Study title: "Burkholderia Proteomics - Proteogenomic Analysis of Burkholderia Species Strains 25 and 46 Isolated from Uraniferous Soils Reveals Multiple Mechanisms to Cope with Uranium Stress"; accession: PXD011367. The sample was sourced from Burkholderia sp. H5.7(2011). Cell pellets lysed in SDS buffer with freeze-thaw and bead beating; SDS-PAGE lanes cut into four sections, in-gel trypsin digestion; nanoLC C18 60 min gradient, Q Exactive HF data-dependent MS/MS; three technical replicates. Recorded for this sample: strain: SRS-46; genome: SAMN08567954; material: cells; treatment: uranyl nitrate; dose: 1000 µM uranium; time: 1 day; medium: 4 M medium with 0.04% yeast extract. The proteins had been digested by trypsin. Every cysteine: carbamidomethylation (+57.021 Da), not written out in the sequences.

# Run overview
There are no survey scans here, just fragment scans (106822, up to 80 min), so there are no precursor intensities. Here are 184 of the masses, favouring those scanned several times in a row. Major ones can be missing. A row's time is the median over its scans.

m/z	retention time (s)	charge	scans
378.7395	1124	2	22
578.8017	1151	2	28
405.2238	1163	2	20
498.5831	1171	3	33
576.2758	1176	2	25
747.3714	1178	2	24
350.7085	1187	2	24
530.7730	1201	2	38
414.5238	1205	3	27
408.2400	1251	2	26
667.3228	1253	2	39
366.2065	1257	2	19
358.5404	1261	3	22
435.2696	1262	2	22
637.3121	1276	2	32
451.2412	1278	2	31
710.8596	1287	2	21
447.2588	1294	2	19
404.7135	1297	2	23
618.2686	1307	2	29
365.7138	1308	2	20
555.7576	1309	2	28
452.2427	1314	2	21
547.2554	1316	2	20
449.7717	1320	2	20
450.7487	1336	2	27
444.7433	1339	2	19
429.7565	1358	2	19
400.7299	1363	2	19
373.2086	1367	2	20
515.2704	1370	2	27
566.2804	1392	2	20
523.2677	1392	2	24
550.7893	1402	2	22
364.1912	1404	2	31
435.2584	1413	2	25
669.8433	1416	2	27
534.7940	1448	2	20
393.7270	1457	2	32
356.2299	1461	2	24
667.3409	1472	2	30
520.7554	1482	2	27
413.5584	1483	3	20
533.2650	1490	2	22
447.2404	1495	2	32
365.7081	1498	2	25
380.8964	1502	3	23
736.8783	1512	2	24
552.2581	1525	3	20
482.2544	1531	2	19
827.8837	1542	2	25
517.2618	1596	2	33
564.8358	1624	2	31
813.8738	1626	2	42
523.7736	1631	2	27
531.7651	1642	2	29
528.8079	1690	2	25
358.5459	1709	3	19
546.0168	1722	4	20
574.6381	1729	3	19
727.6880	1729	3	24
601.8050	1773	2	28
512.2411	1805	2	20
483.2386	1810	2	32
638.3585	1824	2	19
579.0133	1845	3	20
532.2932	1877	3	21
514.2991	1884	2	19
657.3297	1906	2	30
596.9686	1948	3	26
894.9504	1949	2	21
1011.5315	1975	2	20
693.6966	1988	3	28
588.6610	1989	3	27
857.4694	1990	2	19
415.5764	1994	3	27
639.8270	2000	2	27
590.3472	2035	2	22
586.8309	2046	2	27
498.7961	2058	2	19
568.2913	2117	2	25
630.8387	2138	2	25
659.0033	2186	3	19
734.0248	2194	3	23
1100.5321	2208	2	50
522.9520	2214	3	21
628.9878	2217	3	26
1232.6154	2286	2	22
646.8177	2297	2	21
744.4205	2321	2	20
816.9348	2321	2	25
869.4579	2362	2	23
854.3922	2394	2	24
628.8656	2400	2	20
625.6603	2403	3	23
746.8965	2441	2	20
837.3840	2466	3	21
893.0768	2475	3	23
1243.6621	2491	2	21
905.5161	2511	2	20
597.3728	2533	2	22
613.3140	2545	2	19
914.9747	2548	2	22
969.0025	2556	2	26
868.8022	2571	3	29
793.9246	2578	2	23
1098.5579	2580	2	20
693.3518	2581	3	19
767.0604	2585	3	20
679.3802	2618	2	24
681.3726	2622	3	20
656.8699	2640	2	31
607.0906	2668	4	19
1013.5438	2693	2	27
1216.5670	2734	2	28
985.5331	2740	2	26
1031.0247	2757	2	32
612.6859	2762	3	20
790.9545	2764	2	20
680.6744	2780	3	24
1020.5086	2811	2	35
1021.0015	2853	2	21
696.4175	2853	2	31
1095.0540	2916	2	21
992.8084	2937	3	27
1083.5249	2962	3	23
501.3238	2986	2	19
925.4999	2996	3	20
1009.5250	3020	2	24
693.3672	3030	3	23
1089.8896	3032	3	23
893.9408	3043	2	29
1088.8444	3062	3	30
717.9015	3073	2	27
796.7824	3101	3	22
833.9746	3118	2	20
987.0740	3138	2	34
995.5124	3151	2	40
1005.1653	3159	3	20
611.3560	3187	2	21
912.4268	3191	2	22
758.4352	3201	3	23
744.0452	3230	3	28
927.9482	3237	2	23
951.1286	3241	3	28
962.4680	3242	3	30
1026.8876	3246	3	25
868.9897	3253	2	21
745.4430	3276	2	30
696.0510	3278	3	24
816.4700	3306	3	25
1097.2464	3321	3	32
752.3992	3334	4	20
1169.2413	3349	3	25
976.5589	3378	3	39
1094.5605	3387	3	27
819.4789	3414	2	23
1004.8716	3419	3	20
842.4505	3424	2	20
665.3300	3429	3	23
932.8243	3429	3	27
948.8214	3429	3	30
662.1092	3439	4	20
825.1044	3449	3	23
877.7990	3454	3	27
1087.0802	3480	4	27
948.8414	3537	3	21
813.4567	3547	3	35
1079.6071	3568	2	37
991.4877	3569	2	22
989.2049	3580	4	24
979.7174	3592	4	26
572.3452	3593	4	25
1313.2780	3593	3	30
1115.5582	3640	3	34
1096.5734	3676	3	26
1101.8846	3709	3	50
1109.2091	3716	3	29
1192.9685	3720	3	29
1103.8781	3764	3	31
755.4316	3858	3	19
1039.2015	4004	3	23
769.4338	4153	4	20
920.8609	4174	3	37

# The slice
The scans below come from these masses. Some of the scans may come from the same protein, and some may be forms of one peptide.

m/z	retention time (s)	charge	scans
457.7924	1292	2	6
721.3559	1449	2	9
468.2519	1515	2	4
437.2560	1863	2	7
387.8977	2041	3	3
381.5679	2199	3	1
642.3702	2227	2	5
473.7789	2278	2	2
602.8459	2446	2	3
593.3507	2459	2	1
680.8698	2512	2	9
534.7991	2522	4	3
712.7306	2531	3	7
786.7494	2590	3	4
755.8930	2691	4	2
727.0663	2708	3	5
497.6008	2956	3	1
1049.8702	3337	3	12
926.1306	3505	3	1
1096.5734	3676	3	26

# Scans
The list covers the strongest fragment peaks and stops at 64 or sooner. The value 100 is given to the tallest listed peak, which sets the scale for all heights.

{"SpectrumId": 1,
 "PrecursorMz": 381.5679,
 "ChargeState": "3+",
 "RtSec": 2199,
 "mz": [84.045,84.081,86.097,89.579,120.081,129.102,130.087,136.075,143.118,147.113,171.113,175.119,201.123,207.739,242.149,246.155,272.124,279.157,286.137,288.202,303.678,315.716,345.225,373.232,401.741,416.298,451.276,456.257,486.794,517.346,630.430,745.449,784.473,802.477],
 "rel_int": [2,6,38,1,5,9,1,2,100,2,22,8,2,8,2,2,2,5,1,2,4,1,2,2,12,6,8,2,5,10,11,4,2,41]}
Candidates: {"GIAVGDLTKLR": "99%"}
Fragment assignments: imm K-NH3 (84.081); imm L/I (86.097); a2 (143.118); b2 (171.113); y1 (175.119); b3 (242.149); int(VGD) (272.124); int(GDL) (286.137); y2 (288.202); y5²⁺ (315.716); y6²⁺ (373.232); y7²⁺ (401.741); y3 (416.298); y8²⁺ (451.276); y9²⁺ (486.794); y4 (517.346); y5 (630.430); y6 (745.449); y7-H2O (784.473); y7 (802.477)

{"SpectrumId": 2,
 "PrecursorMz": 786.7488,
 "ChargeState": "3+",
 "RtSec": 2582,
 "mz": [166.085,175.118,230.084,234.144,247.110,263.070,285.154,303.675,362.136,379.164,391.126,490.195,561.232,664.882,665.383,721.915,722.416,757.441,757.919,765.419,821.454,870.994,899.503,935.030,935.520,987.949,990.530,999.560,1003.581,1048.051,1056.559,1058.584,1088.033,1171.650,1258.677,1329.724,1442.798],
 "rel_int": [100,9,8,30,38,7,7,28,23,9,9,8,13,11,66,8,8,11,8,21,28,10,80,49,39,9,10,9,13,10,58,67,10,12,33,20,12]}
Candidates: {"VM(ox)DQAGVQALASIPSREELLSK": "99%"}
Fragment assignments: y2 (234.144); b2 (247.110); int(M(ox)D) (263.070); int(GVQ) (285.154); b3 (362.136); int(M(ox)DQ) (391.126); b4 (490.195); b5 (561.232); y12²⁺ (665.383); y13²⁺ (721.915); y13²⁺ 13C (722.416); y14²⁺ (757.441); prec-CH4SO³⁺ (765.419); y15²⁺ (821.454); y16²⁺ (870.994); y17²⁺ (899.503); y18²⁺ (935.030); y19-NH3²⁺ (990.530); y20-NH3²⁺ (1048.051); y20²⁺ (1056.559); y9 (1058.584); y10 (1171.650); y11 (1258.677); y12 (1329.724); y13 (1442.798)

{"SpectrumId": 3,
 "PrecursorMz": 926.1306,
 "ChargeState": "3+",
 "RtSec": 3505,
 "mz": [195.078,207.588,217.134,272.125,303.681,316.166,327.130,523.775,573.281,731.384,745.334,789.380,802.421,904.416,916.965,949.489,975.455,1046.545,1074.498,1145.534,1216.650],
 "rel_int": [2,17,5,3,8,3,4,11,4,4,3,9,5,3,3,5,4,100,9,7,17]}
Candidates: {"DVGFEQIDAVAGGETAGIPFAAWIADR": "60%", "DVGFEQIDAVAGGETAGIPFAAWLADR": "30%"}
Leucine and isoleucine cannot be told apart here.
Fragment assignments (top candidate): b3 (272.125); int(PFA) (316.166); y9²⁺ (523.775); int(PFAAW) (573.281); y6 (731.384); b7 (789.380); y7 (802.421); b8 (904.416); y8 (949.489); y9 (1046.545); y11 (1216.650)

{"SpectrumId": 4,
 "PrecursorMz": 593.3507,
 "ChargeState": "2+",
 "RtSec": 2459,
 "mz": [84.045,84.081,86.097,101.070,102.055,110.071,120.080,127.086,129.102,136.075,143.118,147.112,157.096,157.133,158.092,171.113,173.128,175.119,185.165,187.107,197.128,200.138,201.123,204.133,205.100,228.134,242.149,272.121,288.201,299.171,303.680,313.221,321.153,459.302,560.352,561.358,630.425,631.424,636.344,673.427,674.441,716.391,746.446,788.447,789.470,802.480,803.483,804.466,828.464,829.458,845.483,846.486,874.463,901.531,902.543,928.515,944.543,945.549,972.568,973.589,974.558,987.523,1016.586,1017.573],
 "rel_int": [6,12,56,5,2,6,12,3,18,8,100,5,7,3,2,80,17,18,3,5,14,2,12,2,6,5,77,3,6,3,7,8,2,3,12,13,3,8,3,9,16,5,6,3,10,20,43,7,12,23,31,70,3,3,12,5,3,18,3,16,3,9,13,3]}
Relative to scan 1, the neutral mass is about 43.00 Da heavier. Recurring here: that scan's b2, b3, y1 and y2. Moved by the same mass: that scan's y3 to 459.302, y4 to 560.352, y5 to 673.427, y6 to 788.447, y7 to 845.483.
Candidates: {"GIAVGDLTK(carb)LR": "90%"}
Fragment assignments: imm L/I (86.097); int(VG-CO) (129.102); a2 (143.118); int(VG) (157.096); y1-NH3 (158.092); b2 (171.113); y1 (175.119); int(AVG) (228.134); b3 (242.149); int(VGD) (272.121); y2 (288.201); y3 (459.302); y4 (560.352); y5 (673.427); y6 (788.447); y7-NH3 (828.464); y7 (845.483); y8 (944.543)

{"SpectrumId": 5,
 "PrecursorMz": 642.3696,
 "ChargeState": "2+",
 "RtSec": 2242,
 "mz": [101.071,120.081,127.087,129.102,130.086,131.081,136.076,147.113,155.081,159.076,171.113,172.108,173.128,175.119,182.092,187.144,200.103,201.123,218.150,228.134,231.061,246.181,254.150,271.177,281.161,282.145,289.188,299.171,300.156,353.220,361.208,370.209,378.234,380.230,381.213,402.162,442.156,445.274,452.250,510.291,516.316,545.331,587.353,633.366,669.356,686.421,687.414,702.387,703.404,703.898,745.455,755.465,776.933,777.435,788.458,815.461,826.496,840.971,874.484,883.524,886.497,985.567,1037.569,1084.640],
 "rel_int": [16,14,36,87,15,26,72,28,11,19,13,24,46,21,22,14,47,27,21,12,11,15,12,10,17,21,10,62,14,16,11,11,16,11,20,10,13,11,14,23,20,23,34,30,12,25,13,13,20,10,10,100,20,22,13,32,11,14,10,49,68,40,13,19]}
Candidates: {"QAVVAEVAAQVAK": "99%"}
Fragment assignments: a1 (101.071); y1-H2O (129.102); y1-NH3 (130.086); y1 (147.113); int(AV) (171.113); a2 (172.108); b2-H2O (182.092); b2 (200.103); y2-NH3 (201.123); y2 (218.150); int(QV) (228.134); a3 (271.177); b3-H2O (281.161); b3-NH3 (282.145); b3 (299.171); int(VAE) (300.156); int(VAAQ) (370.209); b4-H2O (380.230); b4-NH3 (381.213); y4 (445.274); b5-NH3 (452.250); y5 (516.316); y6 (587.353); prec-H2O²⁺ (633.366); y7 (686.421); y8 (815.461); y9 (886.497); y10 (985.567); y11 (1084.640)

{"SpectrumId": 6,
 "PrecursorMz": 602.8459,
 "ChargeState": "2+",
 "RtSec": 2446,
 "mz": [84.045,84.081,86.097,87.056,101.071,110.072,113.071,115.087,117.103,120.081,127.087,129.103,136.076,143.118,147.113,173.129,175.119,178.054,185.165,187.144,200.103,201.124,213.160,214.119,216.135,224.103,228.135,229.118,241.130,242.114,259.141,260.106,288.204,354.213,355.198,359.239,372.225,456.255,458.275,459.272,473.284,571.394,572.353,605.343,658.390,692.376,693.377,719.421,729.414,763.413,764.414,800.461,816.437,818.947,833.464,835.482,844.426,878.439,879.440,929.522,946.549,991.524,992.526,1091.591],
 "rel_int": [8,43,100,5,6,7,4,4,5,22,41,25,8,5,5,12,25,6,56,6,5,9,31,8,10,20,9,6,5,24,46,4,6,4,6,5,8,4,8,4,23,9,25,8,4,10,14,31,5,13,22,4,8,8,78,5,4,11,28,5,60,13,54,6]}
Candidates: {"SK(carb)INFVNALR": "70%", "(carb)-SKINFVNALR": "15%"}
The doubt is over which residue is modified.
Fragment assignments (top candidate): imm L/I (86.097); imm N (87.056); imm F (120.081); y1 (175.119); int(VN) (214.119); int(IN) (228.135); b2-H2O (241.130); b2-NH3 (242.114); b2 (259.141); y2 (288.204); b3-H2O (354.213); b3-NH3 (355.198); y3 (359.239); b3 (372.225); y4-NH3 (456.255); y4 (473.284); y5 (572.353); y6 (719.421); y7-NH3 (816.437); y7 (833.464); y8-NH3 (929.522); y8 (946.549)

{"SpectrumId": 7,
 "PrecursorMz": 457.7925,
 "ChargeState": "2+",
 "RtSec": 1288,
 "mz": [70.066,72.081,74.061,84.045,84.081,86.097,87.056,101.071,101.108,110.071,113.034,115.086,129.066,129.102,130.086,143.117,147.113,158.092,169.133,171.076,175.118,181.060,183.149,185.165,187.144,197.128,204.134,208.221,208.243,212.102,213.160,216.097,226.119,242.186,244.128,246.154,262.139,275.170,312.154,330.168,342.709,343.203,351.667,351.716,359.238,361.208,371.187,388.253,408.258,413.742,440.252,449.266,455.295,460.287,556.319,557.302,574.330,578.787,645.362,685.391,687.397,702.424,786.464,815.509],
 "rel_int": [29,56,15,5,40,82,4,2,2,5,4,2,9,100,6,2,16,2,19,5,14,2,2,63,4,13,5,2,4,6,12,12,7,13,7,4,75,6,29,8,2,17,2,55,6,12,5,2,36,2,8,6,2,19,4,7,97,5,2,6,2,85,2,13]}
Candidates: {"VLKNTLAR": "99%"}
Fragment assignments: imm V (72.081); imm T (74.061); imm K-NH3 (84.081); imm L/I (86.097); imm N (87.056); imm K (101.108); y1-NH3 (158.092); y1 (175.118); a2 (185.165); b2 (213.160); int(NT) (216.097); int(LK) (242.186); y2 (246.154); y6-H2O²⁺ (342.709); y6-NH3²⁺ (343.203); y6²⁺ (351.716); y3 (359.238); y7²⁺ (408.258); b4 (455.295); y4 (460.287); y5-H2O (556.319); y5-NH3 (557.302); y5 (574.330); y6-NH3 (685.391); y6 (702.424); y7 (815.509)

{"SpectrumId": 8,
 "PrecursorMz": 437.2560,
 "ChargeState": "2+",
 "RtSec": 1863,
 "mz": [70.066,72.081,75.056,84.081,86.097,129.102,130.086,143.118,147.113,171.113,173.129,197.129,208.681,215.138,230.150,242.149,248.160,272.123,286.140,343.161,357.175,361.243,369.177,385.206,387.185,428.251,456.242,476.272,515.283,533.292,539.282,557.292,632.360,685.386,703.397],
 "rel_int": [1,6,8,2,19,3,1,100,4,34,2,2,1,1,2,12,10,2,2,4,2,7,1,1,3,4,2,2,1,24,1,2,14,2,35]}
Compared with scan 1, this peptide measures about 269.18 Da lighter. Shared peaks include that scan's b2 and b3. Moved by the same mass: scan 1's y3 to 147.113 (y1 here), y4 to 248.160 (y2 here), y5 to 361.243 (y3 here), y6 to 476.272 (y4 here), y7 to 533.292 (y5 here).
Candidates: {"GIAVGDLTK": "99%"}
Fragment assignments: imm V (72.081); imm K-NH3 (84.081); imm L/I (86.097); y1-H2O (129.102); y1-NH3 (130.086); a2 (143.118); y1 (147.113); b2 (171.113); int(LT-H2O) (197.129); int(LT) (215.138); y2-H2O (230.150); b3 (242.149); y2 (248.160); int(VGD) (272.123); int(GDL) (286.140); int(AVGD) (343.161); y3 (361.243); int(VGDL) (385.206); int(GDLT) (387.185); prec-H2O²⁺ (428.251); y4 (476.272); y5-H2O (515.283); y5 (533.292); y6 (632.360); y7-H2O (685.386); y7 (703.397)

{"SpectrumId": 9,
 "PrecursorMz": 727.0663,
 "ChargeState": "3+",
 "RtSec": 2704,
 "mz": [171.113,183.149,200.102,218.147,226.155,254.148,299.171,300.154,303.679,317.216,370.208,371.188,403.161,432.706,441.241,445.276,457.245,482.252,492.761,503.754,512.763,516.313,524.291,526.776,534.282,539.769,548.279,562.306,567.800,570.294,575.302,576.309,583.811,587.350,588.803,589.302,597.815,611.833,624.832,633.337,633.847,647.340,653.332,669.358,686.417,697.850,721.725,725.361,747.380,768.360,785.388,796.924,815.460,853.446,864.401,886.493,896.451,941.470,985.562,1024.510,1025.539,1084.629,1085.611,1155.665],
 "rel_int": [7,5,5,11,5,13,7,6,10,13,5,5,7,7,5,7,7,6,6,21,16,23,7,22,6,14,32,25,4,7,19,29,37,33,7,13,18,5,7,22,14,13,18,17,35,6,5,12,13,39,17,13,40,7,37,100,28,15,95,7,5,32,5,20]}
Relative to scan 5, this peptide measures about 895.45 Da heavier. The peaks in common include scan 5's y4, y5, y6, y7, y8, y9, y10 and y11.
Candidates: {"(carb)-PLNREDKQAVVAEVAAQVAK": "85%", "something else": "15%"}
Fragment assignments: int(AV) (171.113); int(QA) (200.102); y2 (218.147); a2 (226.155); b2 (254.148); int(QAV) (299.171); int(VAE) (300.154); y3 (317.216); int(VAAQ) (370.208); int(AEVA) (371.188); y4 (445.276); b8-H2O²⁺ (503.754); b8²⁺ (512.763); y5 (516.313); b4 (524.291); b9-NH3²⁺ (539.769); b9²⁺ (548.279); y6 (587.350); b10-H2O²⁺ (588.803); b10-NH3²⁺ (589.302); b10²⁺ (597.815); y13-NH3²⁺ (633.847); b11²⁺ (647.340); b5 (653.332); y7 (686.417); b13²⁺ (747.380); b6 (768.360); b14²⁺ (796.924); y8 (815.460); y9 (886.493); b7 (896.451); y10 (985.562); b8 (1024.510); y11 (1084.629); y12 (1155.665)

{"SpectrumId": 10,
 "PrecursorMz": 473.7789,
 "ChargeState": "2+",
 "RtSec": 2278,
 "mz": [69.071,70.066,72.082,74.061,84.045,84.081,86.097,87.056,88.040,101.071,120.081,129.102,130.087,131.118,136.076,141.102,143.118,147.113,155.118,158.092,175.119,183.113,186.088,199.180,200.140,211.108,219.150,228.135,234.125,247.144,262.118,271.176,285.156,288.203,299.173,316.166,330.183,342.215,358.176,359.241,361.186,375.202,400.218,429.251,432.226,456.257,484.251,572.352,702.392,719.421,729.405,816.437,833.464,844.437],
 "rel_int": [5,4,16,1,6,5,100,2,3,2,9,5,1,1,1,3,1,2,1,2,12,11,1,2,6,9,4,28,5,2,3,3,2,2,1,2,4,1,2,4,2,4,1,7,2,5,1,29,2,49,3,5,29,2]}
Candidates: {"INFVNALR": "99%"}
Fragment assignments: imm V (72.082); imm L/I (86.097); imm N (87.056); imm F (120.081); y1-NH3 (158.092); y1 (175.119); int(NA) (186.088); a2 (200.140); b2-NH3 (211.108); int(FV-CO) (219.150); b2 (228.135); int(NF-CO) (234.125); int(FV) (247.144); int(NF) (262.118); y2-NH3 (271.176); int(VNA) (285.156); y2 (288.203); int(NAL) (299.173); y3-NH3 (342.215); b3-NH3 (358.176); y3 (359.241); int(NFV) (361.186); b3 (375.202); int(FVNA) (432.226); b4-H2O (456.257); y5 (572.352); y6-NH3 (702.392); y6 (719.421); y7-NH3 (816.437); y7 (833.464)

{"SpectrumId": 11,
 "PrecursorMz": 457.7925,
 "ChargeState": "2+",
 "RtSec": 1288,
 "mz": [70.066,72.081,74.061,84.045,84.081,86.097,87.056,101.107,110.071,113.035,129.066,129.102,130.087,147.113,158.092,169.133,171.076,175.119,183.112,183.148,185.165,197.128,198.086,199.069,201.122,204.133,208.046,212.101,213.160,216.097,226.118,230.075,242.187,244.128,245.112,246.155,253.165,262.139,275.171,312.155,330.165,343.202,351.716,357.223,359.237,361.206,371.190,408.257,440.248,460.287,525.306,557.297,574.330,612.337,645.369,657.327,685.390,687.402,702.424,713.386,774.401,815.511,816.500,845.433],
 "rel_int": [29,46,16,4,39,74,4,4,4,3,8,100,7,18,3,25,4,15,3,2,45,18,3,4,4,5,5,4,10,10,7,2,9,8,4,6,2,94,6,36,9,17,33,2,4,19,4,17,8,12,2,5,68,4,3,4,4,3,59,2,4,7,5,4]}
The same precursor as scan 7 and at about the same time. Shared peaks include scan 7's y2, y3, y4, y5, y6, y6²⁺, y7 and y7²⁺.
Candidates: {"VLKNTLAR": "99%"}
Fragment assignments: imm V (72.081); imm T (74.061); imm K-NH3 (84.081); imm L/I (86.097); imm N (87.056); imm K (101.107); y1-NH3 (158.092); y1 (175.119); a2 (185.165); int(NT-H2O) (198.086); b2 (213.160); int(NT) (216.097); int(LK) (242.187); y2 (246.155); y6-NH3²⁺ (343.202); y6²⁺ (351.716); y3 (359.237); y7²⁺ (408.257); y4 (460.287); y5 (574.330); y6 (702.424); y7 (815.511)

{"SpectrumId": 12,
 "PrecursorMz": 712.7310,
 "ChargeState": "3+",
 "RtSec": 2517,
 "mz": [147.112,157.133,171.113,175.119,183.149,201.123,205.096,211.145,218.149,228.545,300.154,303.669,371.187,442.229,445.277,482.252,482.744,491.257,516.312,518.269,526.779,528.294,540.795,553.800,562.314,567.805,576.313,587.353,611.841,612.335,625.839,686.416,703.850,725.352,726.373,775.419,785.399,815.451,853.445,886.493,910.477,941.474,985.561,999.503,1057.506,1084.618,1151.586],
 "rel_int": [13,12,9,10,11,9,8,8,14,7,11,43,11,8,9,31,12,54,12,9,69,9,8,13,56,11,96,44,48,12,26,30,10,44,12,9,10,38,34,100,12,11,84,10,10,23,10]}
Compared with scan 9, the neutral mass is about 43.01 Da lighter. The peaks in common include that scan's y4, y5, y6, y7, y8, y9, y10 and y11. Moved by the same mass, divided by the ion's charge: that scan's b2 to 211.145, b6 to 725.352, b7 to 853.445, b8²⁺ to 491.257, b9²⁺ to 526.779.
Candidates: {"PLNREDKQAVVAEVAAQVAK": "99%"}
Fragment assignments: y1 (147.112); int(AV) (171.113); a2 (183.149); y2-NH3 (201.123); b2 (211.145); y2 (218.149); int(VAE) (300.154); y4 (445.277); b8-H2O²⁺ (482.252); b8-NH3²⁺ (482.744); b8²⁺ (491.257); y5 (516.312); b9-NH3²⁺ (518.269); b9²⁺ (526.779); b10-NH3²⁺ (567.805); b10²⁺ (576.313); y6 (587.353); b11²⁺ (625.839); y7 (686.416); b6 (725.352); b14²⁺ (775.419); y8 (815.451); b7 (853.445); y9 (886.493); b17²⁺ (910.477); y10 (985.561); y11 (1084.618)

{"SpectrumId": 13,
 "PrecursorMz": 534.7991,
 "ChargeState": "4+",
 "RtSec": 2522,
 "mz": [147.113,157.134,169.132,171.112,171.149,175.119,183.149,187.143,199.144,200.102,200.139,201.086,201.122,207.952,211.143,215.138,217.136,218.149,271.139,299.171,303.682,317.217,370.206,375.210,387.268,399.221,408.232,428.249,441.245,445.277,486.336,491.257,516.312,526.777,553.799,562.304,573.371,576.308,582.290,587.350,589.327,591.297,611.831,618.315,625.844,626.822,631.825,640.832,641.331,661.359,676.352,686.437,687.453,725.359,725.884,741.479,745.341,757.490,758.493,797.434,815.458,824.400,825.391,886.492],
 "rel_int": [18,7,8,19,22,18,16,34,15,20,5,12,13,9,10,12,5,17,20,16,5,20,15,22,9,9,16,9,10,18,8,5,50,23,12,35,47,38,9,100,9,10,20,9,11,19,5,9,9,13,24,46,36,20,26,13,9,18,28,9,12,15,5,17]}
Same neutral mass as scan 12, in a different charge state and at about the same time. Recurring here: that scan's b11²⁺, y1, y2, y4, y5, y6, y8 and y9.
Candidates: {"PLNREDKQAVVAEVAAQVAK": "99%"}
Fragment assignments: y1 (147.113); int(AV) (171.112); int(VV-CO) (171.149); a2 (183.149); int(VV) (199.144); int(QA) (200.102); y2-H2O (200.139); int(AE) (201.086); y2-NH3 (201.122); b2 (211.143); y2 (218.149); int(AAQ) (271.139); int(QAV) (299.171); y3 (317.217); int(VAAQ) (370.206); int(VVAE) (399.221); y8²⁺ (408.232); y4-NH3 (428.249); b12³⁺ (441.245); y4 (445.277); b8²⁺ (491.257); y5 (516.312); b9²⁺ (526.777); b10²⁺ (576.308); y6 (587.350); b11²⁺ (625.844); b12²⁺ (661.359); b6 (725.359); b13²⁺ (725.884); y8 (815.458); y9 (886.492)

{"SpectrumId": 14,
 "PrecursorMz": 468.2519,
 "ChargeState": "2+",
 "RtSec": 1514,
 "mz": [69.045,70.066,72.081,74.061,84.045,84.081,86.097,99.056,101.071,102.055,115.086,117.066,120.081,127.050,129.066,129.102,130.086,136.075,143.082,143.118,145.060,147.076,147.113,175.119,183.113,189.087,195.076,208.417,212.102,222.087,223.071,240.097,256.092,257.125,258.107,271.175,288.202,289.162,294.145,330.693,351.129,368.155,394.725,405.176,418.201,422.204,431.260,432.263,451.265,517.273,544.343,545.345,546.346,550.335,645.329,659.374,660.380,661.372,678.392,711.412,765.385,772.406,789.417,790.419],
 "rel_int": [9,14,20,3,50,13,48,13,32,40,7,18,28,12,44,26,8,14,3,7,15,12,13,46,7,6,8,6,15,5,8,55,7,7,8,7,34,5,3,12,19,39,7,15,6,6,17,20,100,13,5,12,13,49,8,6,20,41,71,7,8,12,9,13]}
Candidates: {"EQQVYLR": "99%"}
Fragment assignments: imm V (72.081); imm E-H2O (84.045); imm L/I (86.097); imm Q (101.071); a1 (102.055); imm Y (136.075); y1 (175.119); b2-H2O (240.097); int(QQ) (257.125); b2 (258.107); y2-NH3 (271.175); y2 (288.202); b3-H2O (368.155); y3 (451.265); y4 (550.335); y5-NH3 (661.372); y5 (678.392); y6-NH3 (789.417)

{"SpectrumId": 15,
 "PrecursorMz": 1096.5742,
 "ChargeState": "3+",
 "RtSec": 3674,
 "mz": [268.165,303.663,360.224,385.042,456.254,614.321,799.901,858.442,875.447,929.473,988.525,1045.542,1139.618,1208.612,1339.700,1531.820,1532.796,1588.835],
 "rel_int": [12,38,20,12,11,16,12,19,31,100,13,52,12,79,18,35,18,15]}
Candidates: {"RAVEGTPFAPLAEQMTGPLIYGISEDAIAAAK": "90%"}
Fragment assignments: int(GPL) (268.165); y4 (360.224); b4 (456.254); b6 (614.321); b15²⁺ (799.901); b8 (858.442); y9 (875.447); b9 (929.473); y10 (988.525); y11 (1045.542); b11 (1139.618); y12 (1208.612); b13 (1339.700); y15 (1531.820); y16 (1588.835)

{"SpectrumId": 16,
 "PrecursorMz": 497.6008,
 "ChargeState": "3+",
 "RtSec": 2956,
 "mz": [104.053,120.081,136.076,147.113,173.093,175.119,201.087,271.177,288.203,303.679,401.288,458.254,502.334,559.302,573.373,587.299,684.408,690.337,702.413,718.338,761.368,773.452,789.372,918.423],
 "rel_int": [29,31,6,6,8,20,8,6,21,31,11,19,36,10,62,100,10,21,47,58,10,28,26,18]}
Candidates: {"RGLMEMAEATILR": "99%"}
Fragment assignments: imm M (104.053); int(AT) (173.093); y1 (175.119); int(AE) (201.087); y2-NH3 (271.177); y2 (288.203); y3 (401.288); b4 (458.254); y4 (502.334); a5 (559.302); y5 (573.373); b5 (587.299); y6-H2O (684.408); y6 (702.413); b6 (718.338); y7 (773.452); b7 (789.372); b8 (918.423)

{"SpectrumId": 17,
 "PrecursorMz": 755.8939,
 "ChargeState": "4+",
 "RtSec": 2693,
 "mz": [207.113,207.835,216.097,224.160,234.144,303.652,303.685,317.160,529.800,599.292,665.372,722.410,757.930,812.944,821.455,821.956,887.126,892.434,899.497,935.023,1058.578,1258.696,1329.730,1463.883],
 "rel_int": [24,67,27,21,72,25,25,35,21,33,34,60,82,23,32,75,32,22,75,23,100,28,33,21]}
Compared with scan 2, the neutral mass is about 662.32 Da heavier. Recurring here: that scan's y2, y9, y11, y12, y12²⁺, y15²⁺, y17²⁺ and y18²⁺.
Candidates: {"AGSFDGKVM(ox)DQAGVQALASIPSREELLSK": "90%"}
Fragment assignments: b3 (216.097); y2 (234.144); y9²⁺ (529.800); y12²⁺ (665.372); y15-NH3²⁺ (812.944); y15²⁺ (821.455); y17²⁺ (899.497); y18²⁺ (935.023); y9 (1058.578); y11 (1258.696); y12 (1329.730)

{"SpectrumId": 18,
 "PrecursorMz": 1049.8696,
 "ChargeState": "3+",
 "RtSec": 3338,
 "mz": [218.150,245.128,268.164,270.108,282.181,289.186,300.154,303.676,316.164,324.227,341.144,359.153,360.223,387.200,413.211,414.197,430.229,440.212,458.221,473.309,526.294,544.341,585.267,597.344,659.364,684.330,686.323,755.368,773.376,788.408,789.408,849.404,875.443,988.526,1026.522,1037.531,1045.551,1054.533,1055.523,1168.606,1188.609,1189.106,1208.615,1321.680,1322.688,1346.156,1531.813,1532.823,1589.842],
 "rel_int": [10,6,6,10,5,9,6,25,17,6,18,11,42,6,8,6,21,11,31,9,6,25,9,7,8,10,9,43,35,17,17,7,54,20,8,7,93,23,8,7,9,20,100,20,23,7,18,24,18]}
Compared with scan 15, this peptide measures about 140.11 Da lighter. Recurring here: that scan's y4, y9, y10, y11, y12 and y15.
Candidates: {"AVEGTPFAPLAEQM(ox)TGPLIYGISEDAIAAAK": "99%"}
Fragment assignments: y2 (218.150); int(PF) (245.128); int(GPL) (268.164); int(APL) (282.181); y3 (289.186); b3 (300.154); int(PFA) (316.164); int(PLI) (324.227); y4 (360.223); a5 (430.229); b5-H2O (440.212); b5 (458.221); y5 (473.309); y6 (544.341); y7 (659.364); b7-H2O (684.330); b8-H2O (755.368); b8 (773.376); y8 (788.408); y8 13C (789.408); y9 (875.443); y10 (988.526); y11 (1045.551); b11 (1054.533); y12 (1208.615); y13 (1321.680); y13 13C (1322.688); y15 (1531.813); y15 13C (1532.823)

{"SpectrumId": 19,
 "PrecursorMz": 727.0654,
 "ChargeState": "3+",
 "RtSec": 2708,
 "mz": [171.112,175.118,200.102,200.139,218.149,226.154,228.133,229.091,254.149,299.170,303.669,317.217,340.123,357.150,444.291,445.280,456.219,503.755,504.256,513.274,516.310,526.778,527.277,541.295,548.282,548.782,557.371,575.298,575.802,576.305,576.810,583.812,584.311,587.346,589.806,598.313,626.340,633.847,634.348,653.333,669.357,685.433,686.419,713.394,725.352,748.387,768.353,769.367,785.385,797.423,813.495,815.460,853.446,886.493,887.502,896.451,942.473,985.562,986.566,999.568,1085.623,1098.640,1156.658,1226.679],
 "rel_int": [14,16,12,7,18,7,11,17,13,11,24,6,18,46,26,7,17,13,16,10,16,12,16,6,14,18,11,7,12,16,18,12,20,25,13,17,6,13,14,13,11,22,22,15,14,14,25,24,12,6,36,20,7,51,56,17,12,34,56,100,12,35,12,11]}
Same precursor as scan 9 and at about the same time. Shared peaks include scan 9's y3, y4, y5, y6, y7, y8, y9 and y10.
Candidates: {"(carb)-PLNREDKQAVVAEVAAQVAK": "65%", "PLNREDK(carb)QAVVAEVAAQVAK": "20%", "something else": "15%"}
The doubt is over which residue is modified.
Fragment assignments (top candidate): y2-H2O (200.139); y2 (218.149); a2 (226.154); b2 (254.149); int(QAV) (299.170); y3 (317.217); y4 (445.280); b8-H2O²⁺ (503.755); b8-H2O²⁺ 13C (504.256); int(LNRE) (513.274); y5 (516.310); b9²⁺ (548.282); b9²⁺ 13C (548.782); y6 (587.346); y13-NH3²⁺ (633.847); y13-NH3²⁺ 13C (634.348); b5 (653.333); y7 (686.419); b6 (768.353); y8 (815.460); y9 (886.493); y9 13C (887.502); b7 (896.451); y10 (985.562)

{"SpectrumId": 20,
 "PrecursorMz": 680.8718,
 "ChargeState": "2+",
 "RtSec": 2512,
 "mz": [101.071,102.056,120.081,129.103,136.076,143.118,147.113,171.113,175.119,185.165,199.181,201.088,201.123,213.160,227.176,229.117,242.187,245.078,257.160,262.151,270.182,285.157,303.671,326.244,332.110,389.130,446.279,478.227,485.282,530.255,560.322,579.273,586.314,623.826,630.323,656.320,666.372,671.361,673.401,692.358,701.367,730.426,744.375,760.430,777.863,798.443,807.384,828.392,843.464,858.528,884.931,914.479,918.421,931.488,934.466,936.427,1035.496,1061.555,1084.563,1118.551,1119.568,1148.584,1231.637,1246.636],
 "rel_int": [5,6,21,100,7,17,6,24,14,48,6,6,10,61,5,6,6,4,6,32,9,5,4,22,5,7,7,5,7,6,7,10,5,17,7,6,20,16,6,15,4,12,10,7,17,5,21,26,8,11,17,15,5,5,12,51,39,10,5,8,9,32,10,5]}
Candidates: {"VLLVEDLTTDSR": "99%"}
Fragment assignments: imm E (102.056); y1 (175.119); a2 (185.165); b2 (213.160); y2 (262.151); b3 (326.244); y4 (478.227); y5 (579.273); y6 (692.358); y7 (807.384); y8-H2O (918.421); y8 (936.427); y9 (1035.496); y10 (1148.584)

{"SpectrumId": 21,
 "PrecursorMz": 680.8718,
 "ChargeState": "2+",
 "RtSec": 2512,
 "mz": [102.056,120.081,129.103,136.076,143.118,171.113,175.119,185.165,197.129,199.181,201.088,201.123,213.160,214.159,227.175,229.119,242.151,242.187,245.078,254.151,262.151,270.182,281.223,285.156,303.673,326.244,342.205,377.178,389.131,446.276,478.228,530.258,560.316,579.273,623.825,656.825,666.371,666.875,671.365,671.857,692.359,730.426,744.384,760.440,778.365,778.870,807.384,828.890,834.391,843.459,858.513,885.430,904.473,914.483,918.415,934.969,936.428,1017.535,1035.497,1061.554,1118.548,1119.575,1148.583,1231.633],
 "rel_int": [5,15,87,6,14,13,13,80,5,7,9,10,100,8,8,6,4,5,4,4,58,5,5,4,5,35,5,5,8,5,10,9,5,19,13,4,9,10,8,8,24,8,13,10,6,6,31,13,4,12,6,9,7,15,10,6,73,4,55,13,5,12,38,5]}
Same precursor as scan 20 and at about the same time. Recurring here: scan 20's y2, y4, y5, y6, y7, y8, y9 and y10.
Candidates: {"VLLVEDLTTDSR": "99%"}
Fragment assignments: imm E (102.056); y1 (175.119); a2 (185.165); int(LL-CO) (199.181); int(VE-CO) (201.123); b2 (213.160); int(LL) (227.175); int(VE) (229.119); int(ED) (245.078); y2 (262.151); b3 (326.244); int(LVE) (342.205); y3 (377.178); y4 (478.228); y5 (579.273); y6 (692.359); y7 (807.384); y8-H2O (918.415); y8 (936.428); y9 (1035.497); y10 (1148.583)

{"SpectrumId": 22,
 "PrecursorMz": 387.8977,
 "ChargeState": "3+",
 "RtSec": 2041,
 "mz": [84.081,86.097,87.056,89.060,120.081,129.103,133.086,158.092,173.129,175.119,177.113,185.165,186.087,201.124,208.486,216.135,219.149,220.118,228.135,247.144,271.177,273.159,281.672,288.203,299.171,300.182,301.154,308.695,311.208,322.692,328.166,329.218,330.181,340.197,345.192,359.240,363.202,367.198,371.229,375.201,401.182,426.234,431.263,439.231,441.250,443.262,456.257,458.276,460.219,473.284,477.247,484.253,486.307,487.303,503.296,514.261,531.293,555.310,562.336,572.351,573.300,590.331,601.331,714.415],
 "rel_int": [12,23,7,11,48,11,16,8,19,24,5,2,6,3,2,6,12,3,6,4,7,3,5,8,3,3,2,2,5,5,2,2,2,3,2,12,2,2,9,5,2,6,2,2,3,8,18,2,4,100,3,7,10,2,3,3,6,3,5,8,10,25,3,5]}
Compared with scan 10, this peptide measures about 215.13 Da heavier. Shared peaks include that scan's y1, y2, y3 and y5. Moved by the same mass: scan 10's b2 to 443.262 (b4 here), b3 to 590.331 (b5 here).
Candidates: {"SKINFVNALR": "99%"}
Fragment assignments: imm K-NH3 (84.081); imm L/I (86.097); imm N (87.056); imm F (120.081); y1-NH3 (158.092); y1 (175.119); int(NA) (186.087); b2 (216.135); int(FV-CO) (219.149); int(IN) (228.135); int(FV) (247.144); y2-NH3 (271.177); y2 (288.203); int(NAL) (299.171); b3-H2O (311.208); b3 (329.218); y3 (359.240); int(INF) (375.201); b4-NH3 (426.234); b4 (443.262); y4-NH3 (456.257); y4 (473.284); int(KINF) (503.296); a5 (562.336); y5 (572.351); b5-NH3 (573.300); b5 (590.331)

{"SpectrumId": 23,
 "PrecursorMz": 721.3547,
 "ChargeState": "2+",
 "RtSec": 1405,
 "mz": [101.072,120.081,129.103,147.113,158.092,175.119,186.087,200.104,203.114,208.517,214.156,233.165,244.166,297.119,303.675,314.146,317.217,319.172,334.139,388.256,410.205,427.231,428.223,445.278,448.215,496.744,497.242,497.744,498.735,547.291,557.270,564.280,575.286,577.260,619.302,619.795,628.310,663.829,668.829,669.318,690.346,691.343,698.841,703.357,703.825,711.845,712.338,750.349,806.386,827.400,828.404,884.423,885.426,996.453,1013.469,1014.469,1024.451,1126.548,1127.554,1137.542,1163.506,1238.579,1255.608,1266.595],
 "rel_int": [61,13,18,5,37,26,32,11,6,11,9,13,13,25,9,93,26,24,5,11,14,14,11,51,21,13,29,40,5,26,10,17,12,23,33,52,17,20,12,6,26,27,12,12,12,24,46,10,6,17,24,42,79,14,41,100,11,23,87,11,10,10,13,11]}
Candidates: {"NAQIEGHLEEGSR at M+2": "99%"}
Fragment assignments: imm Q (101.072); a2 (158.092); y1 (175.119); b2 (186.087); b3-NH3 (297.119); b3 (314.146); y3 (319.172); b4-NH3 (410.205); b4 (427.231); y4 (448.215); b9²⁺ (496.744); b9²⁺ 13C (497.242); b9²⁺ 13C2 (497.744); y5 (577.260); y11-NH3²⁺ (619.302); y6 (690.346); y6 13C (691.343); b7 (750.349); y7 (827.400); y7 13C (828.404); y8 (884.423); y8 13C (885.426); y9 (1013.469); y9 13C (1014.469); y10 (1126.548); y10 13C (1127.554)

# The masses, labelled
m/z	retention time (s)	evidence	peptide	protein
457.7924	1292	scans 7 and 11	VLKNTLAR	rplJ
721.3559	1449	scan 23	NAQIEGHLEEGSR at M+2	pyrE
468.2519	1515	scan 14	EQQVYLR	rplJ
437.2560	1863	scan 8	GIAVGDLTK	rplJ
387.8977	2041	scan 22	SKINFVNALR	pyrE
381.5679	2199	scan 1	GIAVGDLTKLR	rplJ
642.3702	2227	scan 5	QAVVAEVAAQVAK	rplJ
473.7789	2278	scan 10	INFVNALR	pyrE
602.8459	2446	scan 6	SK(carb)INFVNALR (site uncertain)	pyrE
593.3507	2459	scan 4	GIAVGDLTK(carb)LR	rplJ
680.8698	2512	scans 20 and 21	VLLVEDLTTDSR	pyrE
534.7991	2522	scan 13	PLNREDKQAVVAEVAAQVAK	rplJ
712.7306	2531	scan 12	PLNREDKQAVVAEVAAQVAK	rplJ
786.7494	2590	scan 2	VM(ox)DQAGVQALASIPSREELLSK	rplJ
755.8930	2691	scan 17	AGSFDGKVM(ox)DQAGVQALASIPSREELLSK	rplJ
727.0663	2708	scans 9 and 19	(carb)-PLNREDKQAVVAEVAAQVAK	rplJ
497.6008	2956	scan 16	RGLMEMAEATILR	a variant or close relative of pyrE
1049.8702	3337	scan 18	AVEGTPFAPLAEQM(ox)TGPLIYGISEDAIAAAK	rplJ
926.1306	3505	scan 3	DVGFEQIDAVAGGETAGIPFAAWIADR (I or L uncertain)	a variant or close relative of pyrE
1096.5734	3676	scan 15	RAVEGTPFAPLAEQMTGPLIYGISEDAIAAAK	rplJ

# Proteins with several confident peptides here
- Scans 1, 2, 4, 5, 7, 8, 9, 11, 12, 13, 14, 15, 17, 18 and 19: 10 peptides of Large ribosomal subunit protein uL10 (rplJ, A0AB74D499, Burkholderia ubonensis). These scans cover residues 2-21, 32-42, 47-93 and 109-137 of its 165 residues.
- Scans 3, 6, 10, 16, 20, 21, 22 and 23: 6 peptides of Orotate phosphoribosyltransferase (pyrE, A0A1B4PNA1, Burkholderia cepacia) or of its close relatives.